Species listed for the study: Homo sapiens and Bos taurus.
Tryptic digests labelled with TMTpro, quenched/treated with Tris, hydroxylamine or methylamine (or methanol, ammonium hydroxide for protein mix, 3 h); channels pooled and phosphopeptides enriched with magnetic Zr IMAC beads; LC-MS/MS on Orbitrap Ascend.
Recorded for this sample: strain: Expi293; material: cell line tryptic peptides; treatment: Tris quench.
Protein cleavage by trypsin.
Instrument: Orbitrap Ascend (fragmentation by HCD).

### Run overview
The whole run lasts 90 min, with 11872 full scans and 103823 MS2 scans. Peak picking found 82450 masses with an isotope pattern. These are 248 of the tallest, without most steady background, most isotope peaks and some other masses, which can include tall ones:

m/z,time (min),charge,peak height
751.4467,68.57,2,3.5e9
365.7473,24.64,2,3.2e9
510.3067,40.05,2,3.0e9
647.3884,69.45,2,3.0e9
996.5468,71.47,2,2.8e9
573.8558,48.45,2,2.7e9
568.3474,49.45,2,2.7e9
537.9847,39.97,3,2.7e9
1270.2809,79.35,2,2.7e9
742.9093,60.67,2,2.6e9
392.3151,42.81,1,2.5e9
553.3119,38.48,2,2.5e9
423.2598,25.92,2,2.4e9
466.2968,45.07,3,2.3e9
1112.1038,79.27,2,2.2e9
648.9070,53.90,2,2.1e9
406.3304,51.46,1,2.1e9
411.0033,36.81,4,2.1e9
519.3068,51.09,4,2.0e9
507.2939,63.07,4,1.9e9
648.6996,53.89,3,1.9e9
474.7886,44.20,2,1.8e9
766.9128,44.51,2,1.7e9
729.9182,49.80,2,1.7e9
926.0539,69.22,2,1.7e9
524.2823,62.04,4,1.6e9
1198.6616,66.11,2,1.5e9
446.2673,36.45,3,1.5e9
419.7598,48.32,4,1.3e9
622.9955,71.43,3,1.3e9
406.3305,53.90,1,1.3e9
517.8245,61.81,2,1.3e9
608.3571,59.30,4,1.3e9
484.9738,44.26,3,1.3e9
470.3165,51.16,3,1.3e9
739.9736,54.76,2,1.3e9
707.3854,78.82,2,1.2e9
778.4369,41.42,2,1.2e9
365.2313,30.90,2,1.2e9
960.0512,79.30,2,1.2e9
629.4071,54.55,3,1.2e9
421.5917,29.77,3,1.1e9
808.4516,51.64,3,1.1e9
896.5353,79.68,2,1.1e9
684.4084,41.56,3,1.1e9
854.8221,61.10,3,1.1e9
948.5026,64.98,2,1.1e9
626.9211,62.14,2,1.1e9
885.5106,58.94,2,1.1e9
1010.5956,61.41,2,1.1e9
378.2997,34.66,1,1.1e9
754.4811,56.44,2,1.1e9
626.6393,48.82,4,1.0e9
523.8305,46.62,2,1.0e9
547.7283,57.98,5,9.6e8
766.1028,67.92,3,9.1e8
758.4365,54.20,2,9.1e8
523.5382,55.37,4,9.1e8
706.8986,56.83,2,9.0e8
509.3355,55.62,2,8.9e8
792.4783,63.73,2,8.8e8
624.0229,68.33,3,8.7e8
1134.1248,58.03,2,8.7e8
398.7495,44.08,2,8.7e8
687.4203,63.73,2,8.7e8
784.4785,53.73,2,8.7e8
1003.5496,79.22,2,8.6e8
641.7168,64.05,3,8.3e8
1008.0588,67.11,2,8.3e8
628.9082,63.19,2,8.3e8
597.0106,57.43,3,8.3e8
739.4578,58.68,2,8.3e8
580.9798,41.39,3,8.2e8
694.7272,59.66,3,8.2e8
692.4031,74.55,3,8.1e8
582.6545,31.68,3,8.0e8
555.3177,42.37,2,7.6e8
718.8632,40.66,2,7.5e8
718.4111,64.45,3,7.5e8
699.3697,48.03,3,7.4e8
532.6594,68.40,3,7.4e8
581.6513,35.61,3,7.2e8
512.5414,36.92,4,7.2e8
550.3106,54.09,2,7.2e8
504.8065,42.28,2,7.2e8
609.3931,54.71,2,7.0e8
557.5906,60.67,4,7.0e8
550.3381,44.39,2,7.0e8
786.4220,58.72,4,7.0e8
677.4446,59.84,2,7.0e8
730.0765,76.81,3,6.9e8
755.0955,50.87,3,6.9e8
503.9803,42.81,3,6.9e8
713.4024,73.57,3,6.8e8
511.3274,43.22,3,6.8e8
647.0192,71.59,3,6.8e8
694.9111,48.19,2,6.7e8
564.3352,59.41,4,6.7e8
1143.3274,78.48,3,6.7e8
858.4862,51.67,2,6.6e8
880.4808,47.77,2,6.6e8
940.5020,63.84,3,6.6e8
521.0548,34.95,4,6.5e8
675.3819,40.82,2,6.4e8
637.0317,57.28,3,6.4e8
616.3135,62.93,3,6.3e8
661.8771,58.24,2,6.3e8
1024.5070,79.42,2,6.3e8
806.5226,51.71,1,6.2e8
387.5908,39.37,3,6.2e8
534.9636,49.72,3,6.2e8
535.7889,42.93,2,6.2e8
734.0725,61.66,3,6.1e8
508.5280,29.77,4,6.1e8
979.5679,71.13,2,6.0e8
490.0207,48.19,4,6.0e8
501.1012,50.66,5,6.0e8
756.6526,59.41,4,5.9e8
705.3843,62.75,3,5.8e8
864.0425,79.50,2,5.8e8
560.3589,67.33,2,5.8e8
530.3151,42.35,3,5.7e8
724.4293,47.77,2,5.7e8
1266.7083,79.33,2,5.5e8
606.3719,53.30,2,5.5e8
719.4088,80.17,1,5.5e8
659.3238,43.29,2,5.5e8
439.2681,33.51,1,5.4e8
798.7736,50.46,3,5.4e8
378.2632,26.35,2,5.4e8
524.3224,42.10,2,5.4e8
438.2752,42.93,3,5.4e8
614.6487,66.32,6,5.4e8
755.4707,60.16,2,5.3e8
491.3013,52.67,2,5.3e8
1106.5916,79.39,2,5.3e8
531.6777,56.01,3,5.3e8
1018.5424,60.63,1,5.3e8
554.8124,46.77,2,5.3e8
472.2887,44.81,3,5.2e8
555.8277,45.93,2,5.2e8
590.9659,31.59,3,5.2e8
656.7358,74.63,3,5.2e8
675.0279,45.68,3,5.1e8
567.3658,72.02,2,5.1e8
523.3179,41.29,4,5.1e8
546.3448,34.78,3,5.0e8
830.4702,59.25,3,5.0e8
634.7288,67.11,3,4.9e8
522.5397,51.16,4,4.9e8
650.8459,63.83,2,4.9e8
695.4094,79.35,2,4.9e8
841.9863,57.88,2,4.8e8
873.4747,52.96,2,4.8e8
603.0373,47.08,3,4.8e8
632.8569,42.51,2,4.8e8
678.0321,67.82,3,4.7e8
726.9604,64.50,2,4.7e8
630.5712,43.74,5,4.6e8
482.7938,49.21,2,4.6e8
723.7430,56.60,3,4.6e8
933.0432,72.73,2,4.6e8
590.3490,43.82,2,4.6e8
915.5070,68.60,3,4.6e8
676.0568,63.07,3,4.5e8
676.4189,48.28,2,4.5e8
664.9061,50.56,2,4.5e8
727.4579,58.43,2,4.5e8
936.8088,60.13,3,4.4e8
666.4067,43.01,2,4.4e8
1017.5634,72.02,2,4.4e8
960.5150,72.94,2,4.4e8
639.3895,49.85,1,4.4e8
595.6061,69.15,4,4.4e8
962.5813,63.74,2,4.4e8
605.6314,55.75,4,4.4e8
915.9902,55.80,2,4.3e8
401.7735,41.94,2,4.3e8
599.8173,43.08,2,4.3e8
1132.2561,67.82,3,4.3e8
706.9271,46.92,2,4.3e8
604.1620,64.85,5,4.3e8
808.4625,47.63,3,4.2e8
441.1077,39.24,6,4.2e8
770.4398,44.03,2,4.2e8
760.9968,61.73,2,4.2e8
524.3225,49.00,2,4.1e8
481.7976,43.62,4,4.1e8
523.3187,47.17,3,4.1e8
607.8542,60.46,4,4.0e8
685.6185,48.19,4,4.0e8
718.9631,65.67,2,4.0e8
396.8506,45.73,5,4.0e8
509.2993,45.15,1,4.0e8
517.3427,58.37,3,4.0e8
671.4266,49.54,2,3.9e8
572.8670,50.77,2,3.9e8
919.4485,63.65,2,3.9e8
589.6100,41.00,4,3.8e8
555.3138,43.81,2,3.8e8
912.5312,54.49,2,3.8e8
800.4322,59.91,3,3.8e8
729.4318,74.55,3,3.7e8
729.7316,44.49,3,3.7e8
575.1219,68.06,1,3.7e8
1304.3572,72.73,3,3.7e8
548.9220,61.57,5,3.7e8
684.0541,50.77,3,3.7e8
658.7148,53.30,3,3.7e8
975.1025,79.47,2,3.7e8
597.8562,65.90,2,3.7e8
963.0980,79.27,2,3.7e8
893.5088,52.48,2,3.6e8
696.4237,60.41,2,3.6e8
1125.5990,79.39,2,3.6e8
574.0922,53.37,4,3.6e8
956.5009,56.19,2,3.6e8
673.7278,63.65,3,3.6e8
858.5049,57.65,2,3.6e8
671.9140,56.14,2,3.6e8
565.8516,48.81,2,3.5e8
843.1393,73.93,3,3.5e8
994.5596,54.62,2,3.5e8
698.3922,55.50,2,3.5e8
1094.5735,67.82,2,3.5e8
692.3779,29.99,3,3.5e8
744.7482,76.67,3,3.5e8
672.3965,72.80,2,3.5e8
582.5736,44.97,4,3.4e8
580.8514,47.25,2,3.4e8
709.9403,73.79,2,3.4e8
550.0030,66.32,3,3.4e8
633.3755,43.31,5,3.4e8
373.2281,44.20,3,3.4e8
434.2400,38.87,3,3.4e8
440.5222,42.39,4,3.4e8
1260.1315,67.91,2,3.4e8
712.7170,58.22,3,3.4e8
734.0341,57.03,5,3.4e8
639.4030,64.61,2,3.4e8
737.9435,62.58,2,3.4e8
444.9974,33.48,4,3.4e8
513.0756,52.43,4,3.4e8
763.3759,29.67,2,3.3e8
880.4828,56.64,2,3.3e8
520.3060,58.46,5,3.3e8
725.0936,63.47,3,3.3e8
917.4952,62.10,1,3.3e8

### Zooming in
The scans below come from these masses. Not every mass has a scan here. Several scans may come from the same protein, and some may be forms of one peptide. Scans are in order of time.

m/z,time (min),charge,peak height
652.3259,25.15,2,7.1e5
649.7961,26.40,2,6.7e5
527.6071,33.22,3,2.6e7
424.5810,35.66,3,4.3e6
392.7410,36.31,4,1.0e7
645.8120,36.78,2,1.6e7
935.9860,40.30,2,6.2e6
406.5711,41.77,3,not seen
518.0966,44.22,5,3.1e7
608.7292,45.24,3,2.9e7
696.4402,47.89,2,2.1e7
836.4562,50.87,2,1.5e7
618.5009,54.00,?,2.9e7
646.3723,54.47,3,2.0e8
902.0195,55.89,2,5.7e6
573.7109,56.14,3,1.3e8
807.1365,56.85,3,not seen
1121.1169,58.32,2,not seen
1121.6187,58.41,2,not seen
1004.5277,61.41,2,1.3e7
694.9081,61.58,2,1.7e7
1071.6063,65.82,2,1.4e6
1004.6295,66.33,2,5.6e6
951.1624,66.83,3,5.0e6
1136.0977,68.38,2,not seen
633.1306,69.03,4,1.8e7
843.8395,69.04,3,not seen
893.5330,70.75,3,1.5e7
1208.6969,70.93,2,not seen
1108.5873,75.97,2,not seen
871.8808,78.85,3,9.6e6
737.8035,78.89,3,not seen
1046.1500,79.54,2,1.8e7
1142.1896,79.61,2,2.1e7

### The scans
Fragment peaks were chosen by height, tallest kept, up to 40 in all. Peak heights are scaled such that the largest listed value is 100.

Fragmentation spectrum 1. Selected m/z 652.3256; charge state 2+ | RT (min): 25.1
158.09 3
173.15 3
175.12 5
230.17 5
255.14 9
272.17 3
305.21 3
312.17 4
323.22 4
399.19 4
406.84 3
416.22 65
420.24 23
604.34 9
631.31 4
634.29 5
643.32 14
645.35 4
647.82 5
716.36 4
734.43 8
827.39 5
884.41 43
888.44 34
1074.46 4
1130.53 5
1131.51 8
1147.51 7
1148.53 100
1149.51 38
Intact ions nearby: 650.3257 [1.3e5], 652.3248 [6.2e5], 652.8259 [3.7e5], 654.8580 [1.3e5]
Ion assignments: 158.09 (y1-NH3); 175.12 (y1); 255.14 (y2-NH3); 272.17 (y2); 312.17 (y3-NH3); 399.19 (y4-NH3); 416.22 (y4); 420.24 (b1); 643.32 (precursor-H2O²⁺); 645.35 (b4); 827.39 (y9); 884.41 (y10); 888.44 (b7)
Rank 1: (+304.21)-DGPAAGDSGPR
Est. probability: 99%
Source protein: Cytoplasmic tRNA 2-thiolation protein 2 (CTU2, Q2VPK5)

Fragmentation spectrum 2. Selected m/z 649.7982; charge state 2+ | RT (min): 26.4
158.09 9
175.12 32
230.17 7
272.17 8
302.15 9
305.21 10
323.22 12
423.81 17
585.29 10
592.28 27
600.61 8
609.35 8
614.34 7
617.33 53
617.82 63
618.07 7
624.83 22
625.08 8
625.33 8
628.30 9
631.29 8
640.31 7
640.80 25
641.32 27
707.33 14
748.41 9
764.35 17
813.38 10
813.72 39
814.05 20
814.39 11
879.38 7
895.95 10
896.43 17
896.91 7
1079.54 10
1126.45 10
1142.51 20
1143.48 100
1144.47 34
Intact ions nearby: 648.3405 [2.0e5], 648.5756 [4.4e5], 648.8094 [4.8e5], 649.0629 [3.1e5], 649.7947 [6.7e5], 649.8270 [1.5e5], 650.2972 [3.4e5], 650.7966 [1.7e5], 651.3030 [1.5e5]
Ion assignments: 175.12 (y1); 302.15 (y3-NH3); 592.28 (y6); 640.80 (precursor-H2O²⁺); 707.33 (b4); 764.35 (y8); 879.38 (y9)
Rank 1: (+304.21)-DDGDAAMGSR
Est. probability: 90%
Source protein: Enhancer of mRNA-decapping protein 4 (EDC4, Q6P2E9)

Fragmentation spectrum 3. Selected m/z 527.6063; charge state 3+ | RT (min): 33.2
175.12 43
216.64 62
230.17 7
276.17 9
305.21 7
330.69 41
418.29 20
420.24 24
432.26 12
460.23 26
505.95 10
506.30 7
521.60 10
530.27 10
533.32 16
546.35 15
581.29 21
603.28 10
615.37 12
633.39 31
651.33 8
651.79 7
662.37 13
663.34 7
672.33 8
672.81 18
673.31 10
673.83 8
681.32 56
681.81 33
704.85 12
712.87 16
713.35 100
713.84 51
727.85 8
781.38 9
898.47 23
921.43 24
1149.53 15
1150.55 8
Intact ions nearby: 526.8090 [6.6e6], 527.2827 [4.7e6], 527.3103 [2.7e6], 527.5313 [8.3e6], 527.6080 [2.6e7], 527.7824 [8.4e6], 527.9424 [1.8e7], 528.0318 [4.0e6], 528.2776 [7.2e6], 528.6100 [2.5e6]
Ion assignments: 175.12 (y1); 216.64 (y3²⁺); 305.21 (cleaved tag); 330.69 (y5²⁺); 420.24 (b1); 432.26 (y3); 460.23 (y8²⁺); 521.60 (precursor-H2O³⁺); 530.27 (y4-NH3); 533.32 (b2); 581.29 (y10²⁺); 662.37 (b3); 921.43 (b6)
Rank 1: (+304.21)-DLEGSDIDTRR
Est. probability: 99%
Source protein: Exportin-2 (CSE1L, P55060)

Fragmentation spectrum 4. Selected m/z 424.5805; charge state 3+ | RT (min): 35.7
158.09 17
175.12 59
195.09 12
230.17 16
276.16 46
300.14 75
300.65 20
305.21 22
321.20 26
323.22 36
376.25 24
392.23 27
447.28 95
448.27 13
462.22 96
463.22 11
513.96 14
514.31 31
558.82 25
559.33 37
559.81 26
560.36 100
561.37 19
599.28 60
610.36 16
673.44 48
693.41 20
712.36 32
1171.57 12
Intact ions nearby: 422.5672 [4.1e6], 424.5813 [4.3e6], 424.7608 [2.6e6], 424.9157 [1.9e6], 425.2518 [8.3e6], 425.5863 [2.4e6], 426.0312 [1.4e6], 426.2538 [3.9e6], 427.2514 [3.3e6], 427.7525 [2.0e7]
Ion assignments: 158.09 (y1-NH3); 175.12 (y1); 195.09 (internal-HG); 276.16 (y2); 300.14 (y5²⁺); 305.21 (cleaved tag); 376.25 (b1); 447.28 (b2); 462.22 (y4); 560.36 (b3); 599.28 (y5); 673.44 (b4); 712.36 (y6)
Rank 1: (+304.21)-AALLHGETR
Est. probability: 99%
Source protein: Ribonuclease P protein subunit p30 (RPP30, P78346)

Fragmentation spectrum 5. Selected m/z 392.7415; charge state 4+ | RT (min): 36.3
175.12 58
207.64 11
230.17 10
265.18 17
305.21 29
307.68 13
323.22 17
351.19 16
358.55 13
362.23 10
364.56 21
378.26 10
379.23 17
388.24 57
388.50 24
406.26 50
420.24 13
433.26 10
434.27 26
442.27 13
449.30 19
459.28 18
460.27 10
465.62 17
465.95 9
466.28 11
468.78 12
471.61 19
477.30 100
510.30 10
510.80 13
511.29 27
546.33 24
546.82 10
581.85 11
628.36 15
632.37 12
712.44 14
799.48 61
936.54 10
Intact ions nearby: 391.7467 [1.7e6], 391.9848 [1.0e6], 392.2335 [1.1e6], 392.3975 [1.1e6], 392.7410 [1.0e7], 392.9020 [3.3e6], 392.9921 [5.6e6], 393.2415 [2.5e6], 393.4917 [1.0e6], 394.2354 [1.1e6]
Ion assignments: 175.12 (y1); 305.21 (cleaved tag); 307.68 (b3²⁺); 351.19 (b4²⁺); 364.56 (y6³⁺); 388.24 (y7³⁺); 406.26 (b1); 449.30 (a2); 459.28 (b2-H2O); 477.30 (b2); 546.33 (y6²⁺); 581.85 (y7²⁺)
Rank 1: (+304.21)-TAHSLFK(+304.21)R
Est. probability: 65%
Source protein: Exportin-2 (CSE1L, P55060), if the peptide is right

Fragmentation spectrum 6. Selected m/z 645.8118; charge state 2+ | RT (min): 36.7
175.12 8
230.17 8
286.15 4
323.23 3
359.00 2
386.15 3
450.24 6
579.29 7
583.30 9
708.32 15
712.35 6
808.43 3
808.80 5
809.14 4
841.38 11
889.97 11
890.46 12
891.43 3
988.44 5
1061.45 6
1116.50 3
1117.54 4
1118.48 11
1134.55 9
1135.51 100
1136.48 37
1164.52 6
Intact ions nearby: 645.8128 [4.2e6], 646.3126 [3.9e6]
Ion assignments: 175.12 (y1); 286.15 (y2-NH3); 450.24 (y3); 579.29 (y4); 583.30 (b2); 708.32 (y5); 712.35 (b3); 841.38 (b4); 988.44 (b5); 1116.50 (b6)
Rank 1: (+304.21)-YDEEFQR
Est. probability: 99%
Source protein: Exportin-2 (CSE1L, P55060)

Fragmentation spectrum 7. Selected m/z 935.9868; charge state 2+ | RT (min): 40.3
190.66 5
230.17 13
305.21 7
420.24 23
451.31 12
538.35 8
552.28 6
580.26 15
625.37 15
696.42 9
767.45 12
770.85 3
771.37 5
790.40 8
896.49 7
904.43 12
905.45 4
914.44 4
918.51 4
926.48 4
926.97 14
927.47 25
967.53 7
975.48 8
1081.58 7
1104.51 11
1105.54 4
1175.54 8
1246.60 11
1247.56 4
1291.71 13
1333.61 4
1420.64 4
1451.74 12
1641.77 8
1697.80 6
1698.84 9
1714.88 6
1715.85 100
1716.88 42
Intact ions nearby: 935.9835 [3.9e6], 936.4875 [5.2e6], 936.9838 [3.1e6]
Ion assignments: 305.21 (cleaved tag); 420.24 (b1); 451.31 (y1); 538.35 (y2); 552.28 (a2); 580.26 (b2); 625.37 (y3); 696.42 (y4); 767.45 (y5); 790.40 (b4); 896.49 (y6); 904.43 (b5); 926.97 (precursor-H2O²⁺); 927.47 (precursor-NH3²⁺); 967.53 (y7); 975.48 (b6); 1081.58 (y8); 1104.51 (b7); 1175.54 (b8); 1246.60 (b9); 1291.71 (y10); 1333.61 (b10); 1420.64 (b11); 1451.74 (y11)
Rank 1: (+304.21)-DC(+57.02)PLNAEAASSK(+304.21)
Est. probability: 99%
Source protein: AP-1 complex subunit beta-1 (AP1B1, Q10567)

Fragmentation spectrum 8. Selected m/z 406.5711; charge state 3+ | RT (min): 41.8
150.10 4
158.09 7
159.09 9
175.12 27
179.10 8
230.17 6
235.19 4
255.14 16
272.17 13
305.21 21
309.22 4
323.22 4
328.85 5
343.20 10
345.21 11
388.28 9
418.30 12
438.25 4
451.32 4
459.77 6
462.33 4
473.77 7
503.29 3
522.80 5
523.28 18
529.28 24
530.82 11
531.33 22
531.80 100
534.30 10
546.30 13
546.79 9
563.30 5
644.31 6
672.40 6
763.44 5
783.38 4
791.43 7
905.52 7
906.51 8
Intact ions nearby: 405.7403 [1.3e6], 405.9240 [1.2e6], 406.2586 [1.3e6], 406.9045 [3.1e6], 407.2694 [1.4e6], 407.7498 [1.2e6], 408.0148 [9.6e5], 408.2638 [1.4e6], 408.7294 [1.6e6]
Ion assignments: 158.09 (y1-NH3); 159.09 (imm(W)); 175.12 (y1); 255.14 (y2-NH3); 272.17 (y2); 305.21 (cleaved tag); 343.20 (y3); 345.21 (b3²⁺); 418.30 (b1); 438.25 (b4²⁺); 473.77 (b5²⁺); 529.28 (y4); 644.31 (y5); 672.40 (b3-NH3); 783.38 (y6-NH3)
Rank 1: (+304.21)-LRDWAPR
Est. probability: 99%
Source protein: Guanidinoacetate N-methyltransferase (GAMT, Q14353)

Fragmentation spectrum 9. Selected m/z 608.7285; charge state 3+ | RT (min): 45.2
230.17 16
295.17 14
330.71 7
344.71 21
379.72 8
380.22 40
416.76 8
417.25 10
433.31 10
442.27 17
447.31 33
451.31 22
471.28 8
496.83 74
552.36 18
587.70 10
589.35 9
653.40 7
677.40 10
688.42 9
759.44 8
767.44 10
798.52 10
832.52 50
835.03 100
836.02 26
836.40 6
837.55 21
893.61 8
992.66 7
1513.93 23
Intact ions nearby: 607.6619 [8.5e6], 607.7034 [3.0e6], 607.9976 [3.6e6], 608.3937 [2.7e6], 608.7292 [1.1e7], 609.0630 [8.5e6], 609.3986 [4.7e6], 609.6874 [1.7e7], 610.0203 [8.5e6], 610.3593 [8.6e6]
Ion assignments: 416.76 (y6²⁺); 433.31 (y1-H2O); 447.31 (b3²⁺); 451.31 (y1); 496.83 (b4²⁺); 832.52 (y6); 893.61 (b3); 992.66 (b4)
Rank 1: (+304.21)-K(+304.21)GVVPGGGLK(+304.21)
Est. probability: 90%
Source protein: Eukaryotic translation initiation factor 3 subunit J (EIF3J, O75822)

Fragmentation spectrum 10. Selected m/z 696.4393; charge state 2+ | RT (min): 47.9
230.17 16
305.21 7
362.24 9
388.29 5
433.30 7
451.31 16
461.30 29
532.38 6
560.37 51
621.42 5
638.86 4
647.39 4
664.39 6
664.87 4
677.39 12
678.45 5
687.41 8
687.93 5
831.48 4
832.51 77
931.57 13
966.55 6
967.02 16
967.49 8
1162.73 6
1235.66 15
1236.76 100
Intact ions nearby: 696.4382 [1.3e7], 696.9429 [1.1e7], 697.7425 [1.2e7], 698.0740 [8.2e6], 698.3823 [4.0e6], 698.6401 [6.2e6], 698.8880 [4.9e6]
Against scan 9, the neutral mass is about 432.30 Da lighter. Recurring here: that scan's y1 and y6. Shifted by that mass: that scan's b3 to 461.30 (b2 here), b4 to 560.37 (b3 here).
Ion assignments: 305.21 (cleaved tag); 362.24 (b1); 433.30 (a2); 451.31 (y1); 461.30 (b2); 532.38 (a3); 560.37 (b3); 621.42 (y3); 678.45 (y4); 687.93 (precursor-NH3²⁺); 832.51 (y6); 931.57 (y7)
Rank 1: (+304.21)-GVVPGGGLK(+304.21)
Est. probability: 99%
Source protein: Eukaryotic translation initiation factor 3 subunit J (EIF3J, O75822)

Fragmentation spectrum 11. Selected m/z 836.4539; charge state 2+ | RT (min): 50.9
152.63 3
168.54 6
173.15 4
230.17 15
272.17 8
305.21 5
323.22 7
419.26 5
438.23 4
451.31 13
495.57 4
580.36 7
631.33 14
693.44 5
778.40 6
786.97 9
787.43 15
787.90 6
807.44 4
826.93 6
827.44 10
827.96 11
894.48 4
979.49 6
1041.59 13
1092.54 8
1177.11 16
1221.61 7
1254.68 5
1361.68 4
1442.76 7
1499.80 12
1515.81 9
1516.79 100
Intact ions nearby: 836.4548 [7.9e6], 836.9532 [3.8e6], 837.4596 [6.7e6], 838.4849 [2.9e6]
Ion assignments: 305.21 (cleaved tag); 419.26 (b2); 451.31 (y1); 580.36 (y2); 631.33 (b4); 693.44 (y3); 778.40 (b5); 827.96 (precursor-NH3²⁺); 979.49 (b7); 1041.59 (y6); 1221.61 (b9)
Rank 1: (+304.21)-GGPDFSNLEK(+304.21)
Est. probability: 99%
Source protein: NudC domain-containing protein 2 (NUDCD2, Q8WVJ2)

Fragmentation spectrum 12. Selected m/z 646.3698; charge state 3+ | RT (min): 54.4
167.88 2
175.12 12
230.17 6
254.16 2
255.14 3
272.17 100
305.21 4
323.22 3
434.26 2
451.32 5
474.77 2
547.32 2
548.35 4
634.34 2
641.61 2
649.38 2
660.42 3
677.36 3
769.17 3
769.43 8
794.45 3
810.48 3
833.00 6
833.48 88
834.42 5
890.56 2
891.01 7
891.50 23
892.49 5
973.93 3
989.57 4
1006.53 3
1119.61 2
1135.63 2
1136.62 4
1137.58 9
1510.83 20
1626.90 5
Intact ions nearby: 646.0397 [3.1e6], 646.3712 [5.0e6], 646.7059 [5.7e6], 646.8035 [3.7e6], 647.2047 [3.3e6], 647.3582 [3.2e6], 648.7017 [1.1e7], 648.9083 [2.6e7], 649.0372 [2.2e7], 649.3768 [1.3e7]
Ion assignments: 175.12 (y1); 254.16 (y2-H2O); 255.14 (y2-NH3); 272.17 (y2); 305.21 (cleaved tag); 434.26 (b1); 474.77 (y5²⁺); 660.42 (b3); 833.48 (b9²⁺); 989.57 (b6)
Rank 1: (+304.21)-ELLTLDEK(+304.21)DPR
Est. probability: 60%
Source protein: Small ribosomal subunit protein uS4 (RPS9, P46781), if the peptide is right

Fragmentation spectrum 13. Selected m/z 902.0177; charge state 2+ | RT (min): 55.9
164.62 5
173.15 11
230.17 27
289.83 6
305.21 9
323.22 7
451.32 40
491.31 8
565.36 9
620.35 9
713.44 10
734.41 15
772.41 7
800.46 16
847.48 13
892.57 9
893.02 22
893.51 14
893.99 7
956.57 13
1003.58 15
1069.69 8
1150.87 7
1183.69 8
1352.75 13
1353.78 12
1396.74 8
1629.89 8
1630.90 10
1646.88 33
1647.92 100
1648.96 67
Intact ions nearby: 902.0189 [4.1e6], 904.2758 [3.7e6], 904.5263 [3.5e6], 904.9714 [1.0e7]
Ion assignments: 305.21 (cleaved tag); 451.32 (y1); 491.31 (b2); 620.35 (b3); 713.44 (y3); 734.41 (b4); 847.48 (b5); 893.02 (precursor-H2O²⁺); 893.51 (precursor-NH3²⁺); 956.57 (y6); 1003.58 (b7); 1183.69 (y8); 1352.75 (b10)
Rank 1: (+304.21)-SVENLGVSYVK(+304.21)
Est. probability: 99%
Source protein: DNA primase large subunit (PRIM2, P49643)

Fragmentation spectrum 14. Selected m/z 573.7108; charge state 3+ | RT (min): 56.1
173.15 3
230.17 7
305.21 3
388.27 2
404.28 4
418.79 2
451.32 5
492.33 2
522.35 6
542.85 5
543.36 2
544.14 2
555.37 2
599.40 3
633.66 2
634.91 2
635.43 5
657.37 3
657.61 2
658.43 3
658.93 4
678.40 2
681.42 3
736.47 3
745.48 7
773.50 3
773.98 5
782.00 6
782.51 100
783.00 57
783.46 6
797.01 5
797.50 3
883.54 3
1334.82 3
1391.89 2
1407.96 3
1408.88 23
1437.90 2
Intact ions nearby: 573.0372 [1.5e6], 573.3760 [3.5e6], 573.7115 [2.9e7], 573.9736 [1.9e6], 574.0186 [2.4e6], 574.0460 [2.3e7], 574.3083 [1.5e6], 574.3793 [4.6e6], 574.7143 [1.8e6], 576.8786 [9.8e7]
Ion assignments: 305.21 (cleaved tag); 404.28 (b1); 418.79 (b2²⁺); 451.32 (y1); 492.33 (b3²⁺); 522.35 (y2); 542.85 (b4²⁺); 599.40 (b5²⁺); 634.91 (b6²⁺); 658.43 (y6²⁺); 658.93 (y6²⁺ isotope); 736.47 (y4); 883.54 (y5)
Rank 1: (+304.21)-VK(+304.21)FTLAK(+304.21)
Est. probability: 90%
Source protein: Small ribosomal subunit protein uS4 (RPS9, P46781)

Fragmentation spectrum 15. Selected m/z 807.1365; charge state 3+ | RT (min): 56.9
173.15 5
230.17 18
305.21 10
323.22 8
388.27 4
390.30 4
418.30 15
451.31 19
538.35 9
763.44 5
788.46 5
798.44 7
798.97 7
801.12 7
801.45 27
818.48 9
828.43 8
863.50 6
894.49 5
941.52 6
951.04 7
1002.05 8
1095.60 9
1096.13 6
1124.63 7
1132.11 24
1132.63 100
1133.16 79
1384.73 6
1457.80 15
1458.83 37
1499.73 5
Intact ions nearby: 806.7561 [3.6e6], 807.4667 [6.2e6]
Ion assignments: 305.21 (cleaved tag); 390.30 (a1); 418.30 (b1); 451.31 (y1); 538.35 (y2); 763.44 (b9²⁺); 801.12 (precursor-H2O³⁺); 801.45 (y9²⁺); 818.48 (b5); 941.52 (b12²⁺); 951.04 (y12²⁺)
Rank 1: (+304.21)-LTAVEGSMK(+304.21)ENISK(+304.21)
Est. probability: 90%
Source protein: Enhancer of mRNA-decapping protein 4 (EDC4, Q6P2E9)

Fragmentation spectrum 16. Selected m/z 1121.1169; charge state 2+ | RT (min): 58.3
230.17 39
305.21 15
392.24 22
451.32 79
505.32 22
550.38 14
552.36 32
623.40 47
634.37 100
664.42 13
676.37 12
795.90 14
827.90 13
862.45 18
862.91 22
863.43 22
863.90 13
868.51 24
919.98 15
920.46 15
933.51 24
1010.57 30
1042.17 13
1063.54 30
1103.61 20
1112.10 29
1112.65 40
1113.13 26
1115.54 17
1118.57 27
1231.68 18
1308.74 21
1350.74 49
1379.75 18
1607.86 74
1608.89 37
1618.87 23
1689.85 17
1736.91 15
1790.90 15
Ion assignments: 305.21 (cleaved tag); 392.24 (b1); 451.32 (y1); 505.32 (b2); 552.36 (y2); 623.40 (y3); 634.37 (b3); 862.45 (b5); 933.51 (b6); 1010.57 (y7); 1112.10 (precursor-H2O²⁺); 1118.57 (b8); 1231.68 (b9); 1308.74 (y10); 1379.75 (y11); 1607.86 (y13); 1689.85 (b14); 1736.91 (y14); 1790.90 (b15)
Rank 1: (+304.21)-SLEPMAGQLSNSVATK(+304.21)
Est. probability: 99%
Source protein: Enhancer of mRNA-decapping protein 4 (EDC4, Q6P2E9)

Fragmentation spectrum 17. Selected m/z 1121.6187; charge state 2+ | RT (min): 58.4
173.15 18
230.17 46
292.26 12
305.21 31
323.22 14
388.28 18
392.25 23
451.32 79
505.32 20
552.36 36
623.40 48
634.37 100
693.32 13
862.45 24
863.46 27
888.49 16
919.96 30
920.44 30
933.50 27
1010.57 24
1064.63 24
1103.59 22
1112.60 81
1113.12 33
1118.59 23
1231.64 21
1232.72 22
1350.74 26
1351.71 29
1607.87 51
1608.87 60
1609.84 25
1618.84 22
Ion assignments: 305.21 (cleaved tag); 392.25 (b1); 451.32 (y1); 505.32 (b2); 552.36 (y2); 623.40 (y3); 634.37 (b3); 933.50 (b6); 1010.57 (y7); 1112.60 (precursor-NH3²⁺); 1118.59 (b8); 1607.87 (y13); 1608.87 (y13 isotope); 1618.84 (b13)
Rank 1: (+304.21)-SLEPMAGQLSNSVATK(+304.21) picked at isotope +1
Est. probability: 99%
Source protein: Enhancer of mRNA-decapping protein 4 (EDC4, Q6P2E9)

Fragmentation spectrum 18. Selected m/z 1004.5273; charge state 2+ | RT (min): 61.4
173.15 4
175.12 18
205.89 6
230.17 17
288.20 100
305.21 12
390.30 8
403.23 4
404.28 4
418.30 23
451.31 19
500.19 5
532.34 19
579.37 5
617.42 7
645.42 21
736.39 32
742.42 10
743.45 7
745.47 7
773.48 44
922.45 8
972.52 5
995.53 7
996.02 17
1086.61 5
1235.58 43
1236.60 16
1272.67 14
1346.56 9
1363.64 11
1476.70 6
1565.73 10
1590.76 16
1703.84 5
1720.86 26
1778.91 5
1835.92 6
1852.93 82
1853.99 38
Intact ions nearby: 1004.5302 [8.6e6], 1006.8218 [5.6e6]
Ion assignments: 175.12 (y1); 288.20 (y2); 305.21 (cleaved tag); 390.30 (a1); 403.23 (y3); 418.30 (b1); 500.19 (internal-PSEAD); 532.34 (b2); 617.42 (a3); 645.42 (b3); 736.39 (y6); 773.48 (b4); 922.45 (y8); 995.53 (precursor-H2O²⁺); 996.02 (precursor-NH3²⁺); 1086.61 (b7); 1235.58 (y11); 1272.67 (b9); 1363.64 (y12); 1476.70 (y13); 1590.76 (y14); 1703.84 (b13-NH3); 1720.86 (b13)
Rank 1: (+304.21)-LNIQPSEADYAVDIR
Est. probability: 99%
Source protein: UDP-glucose:glycoprotein glucosyltransferase 1 (UGGT1, Q9NYU2)

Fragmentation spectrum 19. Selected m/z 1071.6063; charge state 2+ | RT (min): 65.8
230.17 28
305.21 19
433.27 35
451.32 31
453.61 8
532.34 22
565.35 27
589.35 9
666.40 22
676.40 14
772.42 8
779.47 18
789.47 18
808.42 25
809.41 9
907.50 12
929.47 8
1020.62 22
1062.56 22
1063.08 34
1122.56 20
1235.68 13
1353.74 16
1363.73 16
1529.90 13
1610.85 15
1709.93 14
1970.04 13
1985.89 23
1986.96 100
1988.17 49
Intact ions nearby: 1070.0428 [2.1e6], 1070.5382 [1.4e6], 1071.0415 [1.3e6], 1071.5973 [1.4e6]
Ion assignments: 433.27 (b1); 451.32 (y1); 532.34 (b2); 676.40 (b4); 789.47 (b5); 1020.62 (y6); 1063.08 (precursor-NH3²⁺); 1122.56 (b8); 1235.68 (b9); 1353.74 (y9); 1363.73 (b10); 1610.85 (y12); 1709.93 (y13)
Rank 1: (+304.21)-QVGSISMDLQLTNK(+304.21)
Est. probability: 90%
Source protein: AP-1 complex subunit beta-1 (AP1B1, Q10567)

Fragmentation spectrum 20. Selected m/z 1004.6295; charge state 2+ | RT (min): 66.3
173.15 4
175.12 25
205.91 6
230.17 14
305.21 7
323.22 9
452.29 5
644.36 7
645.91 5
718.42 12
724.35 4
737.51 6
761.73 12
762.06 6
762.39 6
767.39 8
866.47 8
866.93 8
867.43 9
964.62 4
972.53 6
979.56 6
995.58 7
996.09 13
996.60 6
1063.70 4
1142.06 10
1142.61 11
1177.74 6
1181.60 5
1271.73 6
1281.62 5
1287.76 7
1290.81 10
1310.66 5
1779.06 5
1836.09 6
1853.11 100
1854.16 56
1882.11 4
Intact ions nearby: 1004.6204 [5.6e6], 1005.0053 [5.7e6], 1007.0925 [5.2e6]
Ion assignments: 175.12 (y1); 305.21 (cleaved tag); 645.91 (b6²⁺); 718.42 (y6); 737.51 (b1); 964.62 (b3); 1063.70 (b4); 1177.74 (b5); 1271.73 (y11); 1290.81 (b6)
Rank 1: (+304.21)-K(+304.21)QVVNIPSFIVR
Est. probability: 90%
Source protein: Small ribosomal subunit protein uS4 (RPS9, P46781)

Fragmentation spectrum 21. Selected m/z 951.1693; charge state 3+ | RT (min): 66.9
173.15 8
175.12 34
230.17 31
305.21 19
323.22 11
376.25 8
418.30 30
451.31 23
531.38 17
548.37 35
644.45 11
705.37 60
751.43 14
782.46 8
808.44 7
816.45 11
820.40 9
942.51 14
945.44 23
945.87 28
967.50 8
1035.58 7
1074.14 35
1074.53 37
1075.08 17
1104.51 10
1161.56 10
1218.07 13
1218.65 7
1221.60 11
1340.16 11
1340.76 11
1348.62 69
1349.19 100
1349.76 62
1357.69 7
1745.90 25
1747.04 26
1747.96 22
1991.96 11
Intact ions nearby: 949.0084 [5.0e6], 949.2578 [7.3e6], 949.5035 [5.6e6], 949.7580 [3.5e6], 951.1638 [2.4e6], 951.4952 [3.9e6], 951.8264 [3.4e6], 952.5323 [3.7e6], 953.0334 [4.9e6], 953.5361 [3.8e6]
Ion assignments: 175.12 (y1); 305.21 (cleaved tag); 418.30 (b1); 531.38 (b2); 705.37 (y6); 751.43 (b11²⁺); 1104.51 (y20²⁺)
Rank 1: (+304.21)-LLISLSQGNRDESTNVDMSLAQR
Est. probability: 90%
Source protein: Annexin A11 (ANXA11, P50995)

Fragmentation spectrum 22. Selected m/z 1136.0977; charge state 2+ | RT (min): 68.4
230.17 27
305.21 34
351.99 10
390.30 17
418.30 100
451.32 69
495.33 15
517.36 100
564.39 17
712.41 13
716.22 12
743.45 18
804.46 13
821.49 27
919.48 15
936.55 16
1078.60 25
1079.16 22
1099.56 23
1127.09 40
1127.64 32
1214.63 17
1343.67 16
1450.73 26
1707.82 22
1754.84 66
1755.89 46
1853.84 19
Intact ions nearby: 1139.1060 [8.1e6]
Ion assignments: 305.21 (cleaved tag); 390.30 (a1); 418.30 (b1); 451.32 (y1); 517.36 (b2); 564.39 (y2); 743.45 (b4); 804.46 (y4-NH3); 821.49 (y4); 919.48 (y5-NH3); 1127.09 (precursor-H2O²⁺); 1214.63 (y7); 1450.73 (b9); 1707.82 (b11); 1754.84 (y11)
Rank 1: (+304.21)-IVPEWQDYDQEIK(+304.21)
Est. probability: 99%
Source protein: UDP-glucose:glycoprotein glucosyltransferase 1 (UGGT1, Q9NYU2)

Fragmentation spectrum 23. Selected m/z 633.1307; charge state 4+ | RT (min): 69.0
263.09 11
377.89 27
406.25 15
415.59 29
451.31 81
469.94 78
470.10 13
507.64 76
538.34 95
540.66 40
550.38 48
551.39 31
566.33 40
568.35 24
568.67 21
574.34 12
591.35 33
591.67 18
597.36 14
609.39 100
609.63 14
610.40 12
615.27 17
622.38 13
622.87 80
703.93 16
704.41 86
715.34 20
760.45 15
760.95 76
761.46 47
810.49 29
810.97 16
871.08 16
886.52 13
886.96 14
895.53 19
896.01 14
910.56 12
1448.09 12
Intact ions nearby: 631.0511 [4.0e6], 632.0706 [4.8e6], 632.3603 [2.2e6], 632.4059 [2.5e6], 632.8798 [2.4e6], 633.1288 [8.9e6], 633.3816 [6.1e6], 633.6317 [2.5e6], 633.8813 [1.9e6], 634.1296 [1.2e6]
Ion assignments: 377.89 (b5³⁺); 415.59 (b6³⁺); 451.31 (y1); 469.94 (b7³⁺); 507.64 (b8³⁺); 538.34 (y2); 540.66 (b9³⁺); 566.33 (b5²⁺); 574.34 (b10³⁺); 609.39 (y3); 622.87 (b6²⁺); 704.41 (b7²⁺); 760.95 (b8²⁺); 810.49 (b9²⁺); 895.53 (b11-H2O²⁺); 896.01 (b11-NH3²⁺); 910.56 (y6)
Rank 1: (+304.21)-HK(+304.21)DAAIYLVTSLASK(+304.21)
Est. probability: 99%
Source protein: Exportin-2 (CSE1L, P55060)

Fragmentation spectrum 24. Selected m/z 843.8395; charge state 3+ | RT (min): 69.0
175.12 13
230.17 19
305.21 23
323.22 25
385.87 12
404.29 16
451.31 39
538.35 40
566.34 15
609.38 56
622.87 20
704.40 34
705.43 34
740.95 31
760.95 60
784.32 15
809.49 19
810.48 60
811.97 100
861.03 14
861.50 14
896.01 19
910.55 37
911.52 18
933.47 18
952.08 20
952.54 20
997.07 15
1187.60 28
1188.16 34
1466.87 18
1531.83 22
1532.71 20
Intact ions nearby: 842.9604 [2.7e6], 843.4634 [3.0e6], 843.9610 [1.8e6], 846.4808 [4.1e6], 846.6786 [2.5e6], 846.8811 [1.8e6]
The same neutral mass as scan 23, in a different charge state and at about the same time. The peaks in common include scan 23's b6²⁺, b7²⁺, b8²⁺, b9²⁺, y1, y2, y3 and y6.
Ion assignments: 305.21 (cleaved tag); 451.31 (y1); 538.35 (y2); 566.34 (b5²⁺); 609.38 (y3); 622.87 (b6²⁺); 704.40 (b7²⁺); 705.43 (y4-NH3); 760.95 (b8²⁺); 809.49 (y5); 810.48 (b9²⁺); 896.01 (b11-NH3²⁺); 910.55 (y6); 952.54 (b12-NH3²⁺)
Rank 1: (+304.21)-HK(+304.21)DAAIYLVTSLASK(+304.21)
Est. probability: 99%
Source protein: Exportin-2 (CSE1L, P55060)

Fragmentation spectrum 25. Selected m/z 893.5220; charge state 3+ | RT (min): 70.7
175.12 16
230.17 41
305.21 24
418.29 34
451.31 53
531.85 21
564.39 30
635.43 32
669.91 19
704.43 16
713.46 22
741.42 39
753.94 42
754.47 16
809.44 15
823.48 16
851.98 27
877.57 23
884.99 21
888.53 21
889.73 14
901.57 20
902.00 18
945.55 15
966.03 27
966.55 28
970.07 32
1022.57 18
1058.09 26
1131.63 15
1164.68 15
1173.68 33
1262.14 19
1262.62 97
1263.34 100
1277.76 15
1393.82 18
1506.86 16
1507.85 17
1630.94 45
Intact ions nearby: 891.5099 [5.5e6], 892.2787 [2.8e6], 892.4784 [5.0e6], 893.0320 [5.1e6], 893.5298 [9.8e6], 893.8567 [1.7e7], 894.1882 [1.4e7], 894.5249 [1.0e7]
Ion assignments: 305.21 (cleaved tag); 451.31 (y1); 564.39 (y2); 635.43 (y3); 669.91 (b6²⁺); 851.98 (b10²⁺); 966.03 (b12²⁺); 1022.57 (b13²⁺); 1058.09 (b14²⁺)
Rank 1: (+304.21)-K(+304.21)EPVYLSGYGVELAIK(+304.21)
Est. probability: 99%
Source protein: UDP-glucose:glycoprotein glucosyltransferase 1 (UGGT1, Q9NYU2)

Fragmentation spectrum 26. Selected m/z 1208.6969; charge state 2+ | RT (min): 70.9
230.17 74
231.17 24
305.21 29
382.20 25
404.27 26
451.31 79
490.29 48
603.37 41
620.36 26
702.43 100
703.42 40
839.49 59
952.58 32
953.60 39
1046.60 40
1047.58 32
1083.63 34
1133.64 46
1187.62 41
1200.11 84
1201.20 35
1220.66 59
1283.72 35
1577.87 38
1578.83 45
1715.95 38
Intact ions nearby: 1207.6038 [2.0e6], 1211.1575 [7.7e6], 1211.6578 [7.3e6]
Ion assignments: 305.21 (cleaved tag); 451.31 (y1); 490.29 (b2); 603.37 (b3); 702.43 (b4); 839.49 (b5); 952.58 (b6); 1046.60 (y6); 1133.64 (y7); 1220.66 (y8); 1283.72 (b9); 1577.87 (y11); 1578.83 (b12-H2O)
Rank 1: (+304.21)-ANIVHLMLSSPEQIQK(+304.21)
Est. probability: 90%
Source protein: Exportin-2 (CSE1L, P55060)

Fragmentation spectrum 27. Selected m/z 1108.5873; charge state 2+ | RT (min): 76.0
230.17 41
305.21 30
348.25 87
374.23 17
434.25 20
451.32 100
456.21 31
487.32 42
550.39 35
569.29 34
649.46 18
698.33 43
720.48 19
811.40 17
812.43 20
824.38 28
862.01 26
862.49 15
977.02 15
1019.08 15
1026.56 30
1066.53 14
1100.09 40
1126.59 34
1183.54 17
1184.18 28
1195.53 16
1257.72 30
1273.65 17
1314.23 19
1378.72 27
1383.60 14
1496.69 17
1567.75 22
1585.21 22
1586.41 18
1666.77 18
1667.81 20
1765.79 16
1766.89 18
Ion assignments: 305.21 (cleaved tag); 434.25 (b1); 451.32 (y1); 550.39 (y2); 649.46 (y3); 720.48 (y4); 824.38 (b5); 1100.09 (precursor-NH3²⁺); 1195.53 (b8); 1383.60 (b10); 1496.69 (b11); 1567.75 (b12)
Rank 1: (+304.21)-EMSGDLEEGMLAVVK(+304.21)
Est. probability: 99%
Source protein: Annexin A11 (ANXA11, P50995)

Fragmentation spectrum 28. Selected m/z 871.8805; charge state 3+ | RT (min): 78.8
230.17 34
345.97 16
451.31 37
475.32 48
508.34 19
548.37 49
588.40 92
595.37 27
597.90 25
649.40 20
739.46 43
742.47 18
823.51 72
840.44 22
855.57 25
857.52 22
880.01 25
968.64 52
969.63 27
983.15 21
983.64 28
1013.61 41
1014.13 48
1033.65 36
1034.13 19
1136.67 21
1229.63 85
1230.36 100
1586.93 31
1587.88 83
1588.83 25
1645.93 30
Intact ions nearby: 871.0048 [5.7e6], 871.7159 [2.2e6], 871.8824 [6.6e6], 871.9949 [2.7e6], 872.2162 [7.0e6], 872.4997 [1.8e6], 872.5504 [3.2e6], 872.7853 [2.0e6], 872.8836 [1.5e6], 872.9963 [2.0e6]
Ion assignments: 451.31 (y1); 475.32 (b2); 548.37 (y2); 588.40 (b3); 597.90 (y5²⁺); 649.40 (y3); 739.46 (y8²⁺); 742.47 (b5); 823.51 (y10²⁺); 855.57 (b6); 968.64 (b7); 1013.61 (y14²⁺); 1033.65 (b15²⁺)
Rank 1: (+304.21)-GLLPGLLPAPADK(+304.21)LTPK(+304.21)
Est. probability: 99%
Source protein: Enhancer of mRNA-decapping protein 4 (EDC4, Q6P2E9)

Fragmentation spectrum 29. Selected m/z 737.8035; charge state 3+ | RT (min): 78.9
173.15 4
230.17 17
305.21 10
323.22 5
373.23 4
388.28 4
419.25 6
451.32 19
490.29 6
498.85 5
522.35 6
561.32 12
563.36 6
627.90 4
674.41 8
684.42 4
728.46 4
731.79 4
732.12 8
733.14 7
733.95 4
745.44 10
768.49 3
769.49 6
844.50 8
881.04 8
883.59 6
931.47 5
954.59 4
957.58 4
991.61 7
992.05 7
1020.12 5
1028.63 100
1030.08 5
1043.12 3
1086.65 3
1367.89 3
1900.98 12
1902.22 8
Ion assignments: 305.21 (cleaved tag); 419.25 (b1); 451.32 (y1); 490.29 (b2); 498.85 (y3²⁺); 561.32 (b3); 563.36 (y4²⁺); 627.90 (y5²⁺); 674.41 (b4); 731.79 (precursor-H2O³⁺); 732.12 (precursor-NH3³⁺); 745.44 (b5); 769.49 (y8²⁺); 844.50 (b6); 881.04 (b11²⁺); 957.58 (b7); 1086.65 (b8); 1367.89 (y6)
Rank 1: (+304.21)-NAAIAVLEELK(+304.21)K(+304.21)
Est. probability: 90%
Source protein: Double-stranded RNA-binding protein Staufen homolog 1 (STAU1, O95793)

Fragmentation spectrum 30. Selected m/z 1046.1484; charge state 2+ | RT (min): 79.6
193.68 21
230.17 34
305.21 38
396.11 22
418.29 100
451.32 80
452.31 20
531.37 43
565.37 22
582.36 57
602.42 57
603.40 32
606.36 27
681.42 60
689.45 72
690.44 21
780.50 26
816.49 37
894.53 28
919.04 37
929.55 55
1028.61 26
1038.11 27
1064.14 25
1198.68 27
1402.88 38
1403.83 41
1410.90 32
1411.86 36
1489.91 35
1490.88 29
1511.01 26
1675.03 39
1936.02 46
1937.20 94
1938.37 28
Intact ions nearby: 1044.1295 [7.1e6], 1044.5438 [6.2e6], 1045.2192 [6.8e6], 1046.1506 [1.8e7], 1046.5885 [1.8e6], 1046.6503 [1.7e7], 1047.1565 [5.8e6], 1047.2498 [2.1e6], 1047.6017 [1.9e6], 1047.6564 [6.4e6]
Ion assignments: 305.21 (cleaved tag); 418.29 (b1); 451.32 (y1); 531.37 (b2); 582.36 (y2); 602.42 (b3); 681.42 (y3); 689.45 (b4); 780.50 (y4); 1402.88 (y10); 1410.90 (b11); 1489.91 (y11)
Rank 1: (+304.21)-ILASPVELALVVMK(+304.21)
Est. probability: 99%
Source protein: UDP-glucose:glycoprotein glucosyltransferase 1 (UGGT1, Q9NYU2)

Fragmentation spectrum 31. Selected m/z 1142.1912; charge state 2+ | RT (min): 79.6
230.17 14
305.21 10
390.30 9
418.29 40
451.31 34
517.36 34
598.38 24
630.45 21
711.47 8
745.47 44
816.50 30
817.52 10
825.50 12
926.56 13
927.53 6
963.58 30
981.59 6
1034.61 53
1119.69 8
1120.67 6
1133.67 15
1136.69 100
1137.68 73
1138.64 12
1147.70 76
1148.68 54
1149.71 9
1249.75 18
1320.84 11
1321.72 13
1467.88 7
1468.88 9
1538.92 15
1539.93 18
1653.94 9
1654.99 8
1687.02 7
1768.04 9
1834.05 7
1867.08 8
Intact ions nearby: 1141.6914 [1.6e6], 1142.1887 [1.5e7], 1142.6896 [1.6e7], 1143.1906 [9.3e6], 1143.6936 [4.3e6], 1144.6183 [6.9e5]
Ion assignments: 305.21 (cleaved tag); 390.30 (a1); 418.29 (b1); 451.31 (y1); 517.36 (b2); 598.38 (y2); 630.45 (b3); 711.47 (y3); 745.47 (b4); 816.50 (b5); 825.50 (y4); 926.56 (y5); 963.58 (b6); 1034.61 (b7); 1133.67 (precursor-NH3²⁺); 1136.69 (y7); 1147.70 (b8); 1249.75 (y8); 1467.88 (y10); 1468.88 (y10 isotope); 1538.92 (y11); 1539.93 (y11 isotope); 1653.94 (y12)
Rank 1: (+304.21)-LVLDAFALPLTNLFK(+304.21)
Est. probability: 99%
Source protein: Exportin-2 (CSE1L, P55060)

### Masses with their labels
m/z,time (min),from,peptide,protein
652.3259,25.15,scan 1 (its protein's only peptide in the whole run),(+304.21)-DGPAAGDSGPR,CTU2 (rests on one peptide)
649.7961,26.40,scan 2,(+304.21)-DDGDAAMGSR,EDC4
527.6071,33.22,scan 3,(+304.21)-DLEGSDIDTRR,CSE1L
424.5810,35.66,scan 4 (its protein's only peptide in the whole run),(+304.21)-AALLHGETR,RPP30 (rests on one peptide)
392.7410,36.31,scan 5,(+304.21)-TAHSLFK(+304.21)R (uncertain),"CSE1L, if the peptide is right"
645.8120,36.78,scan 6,(+304.21)-YDEEFQR,CSE1L
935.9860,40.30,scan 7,(+304.21)-DC(+57.02)PLNAEAASSK(+304.21),AP1B1
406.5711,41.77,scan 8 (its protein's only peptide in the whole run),(+304.21)-LRDWAPR,GAMT (rests on one peptide)
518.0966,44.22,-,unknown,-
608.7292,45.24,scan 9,(+304.21)-K(+304.21)GVVPGGGLK(+304.21),EIF3J
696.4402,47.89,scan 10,(+304.21)-GVVPGGGLK(+304.21),EIF3J
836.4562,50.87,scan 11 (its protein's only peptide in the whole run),(+304.21)-GGPDFSNLEK(+304.21),NUDCD2 (rests on one peptide)
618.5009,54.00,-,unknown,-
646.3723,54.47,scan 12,(+304.21)-ELLTLDEK(+304.21)DPR (uncertain),"RPS9, if the peptide is right"
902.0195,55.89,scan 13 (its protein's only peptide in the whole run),(+304.21)-SVENLGVSYVK(+304.21),PRIM2 (rests on one peptide)
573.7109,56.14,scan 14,(+304.21)-VK(+304.21)FTLAK(+304.21),RPS9
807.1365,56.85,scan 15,(+304.21)-LTAVEGSMK(+304.21)ENISK(+304.21),EDC4
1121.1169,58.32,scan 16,(+304.21)-SLEPMAGQLSNSVATK(+304.21),EDC4
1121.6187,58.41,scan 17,(+304.21)-SLEPMAGQLSNSVATK(+304.21) picked at isotope +1,EDC4
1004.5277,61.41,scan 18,(+304.21)-LNIQPSEADYAVDIR,UGGT1
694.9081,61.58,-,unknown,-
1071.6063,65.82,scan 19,(+304.21)-QVGSISMDLQLTNK(+304.21),AP1B1
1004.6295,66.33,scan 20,(+304.21)-K(+304.21)QVVNIPSFIVR,RPS9
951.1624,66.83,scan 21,(+304.21)-LLISLSQGNRDESTNVDMSLAQR,ANXA11
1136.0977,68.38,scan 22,(+304.21)-IVPEWQDYDQEIK(+304.21),UGGT1
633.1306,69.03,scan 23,(+304.21)-HK(+304.21)DAAIYLVTSLASK(+304.21),CSE1L
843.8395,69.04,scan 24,(+304.21)-HK(+304.21)DAAIYLVTSLASK(+304.21),CSE1L
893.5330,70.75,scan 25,(+304.21)-K(+304.21)EPVYLSGYGVELAIK(+304.21),UGGT1
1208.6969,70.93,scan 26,(+304.21)-ANIVHLMLSSPEQIQK(+304.21),CSE1L
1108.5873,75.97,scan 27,(+304.21)-EMSGDLEEGMLAVVK(+304.21),ANXA11
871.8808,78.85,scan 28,(+304.21)-GLLPGLLPAPADK(+304.21)LTPK(+304.21),EDC4
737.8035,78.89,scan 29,(+304.21)-NAAIAVLEELK(+304.21)K(+304.21),STAU1
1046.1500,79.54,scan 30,(+304.21)-ILASPVELALVVMK(+304.21),UGGT1
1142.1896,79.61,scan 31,(+304.21)-LVLDAFALPLTNLFK(+304.21),CSE1L

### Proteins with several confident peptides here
- Scans 2, 15, 16, 17 and 28: 4 peptides of Enhancer of mRNA-decapping protein 4 (EDC4, Q6P2E9). These scans cover residues 679-695, 928-937 and 1058-1087 of its 1401 residues.
- Scans 3, 6, 23, 24, 26 and 31: 5 peptides of Exportin-2 (CSE1L, P55060). These scans cover residues 94-109, 175-189, 282-288, 373-383 and 426-440 of its 971 residues. Scan 5 may belong here too.
- Scans 7 and 19: 2 peptides of AP-1 complex subunit beta-1 (AP1B1, Q10567). These scans cover residues 741-754 and 865-876 of its 949 residues.
- Scans 9 and 10: 2 peptides of Eukaryotic translation initiation factor 3 subunit J (EIF3J, O75822). These scans cover residues 224-233 of its 258 residues.
- Scans 14 and 20: 2 peptides of Small ribosomal subunit protein uS4 (RPS9, P46781). These scans cover residues 46-52 and 139-150 of its 194 residues. Scan 12 may belong here too.
- Scans 18, 22, 25 and 30: 4 peptides of UDP-glucose:glycoprotein glucosyltransferase 1 (UGGT1, Q9NYU2). These scans cover residues 236-251, 334-347, 440-454 and 1509-1521 of its 1555 residues.
- Scans 21 and 27: 2 peptides of Annexin A11 (ANXA11, P50995). These scans cover residues 337-359 and 413-427 of its 505 residues.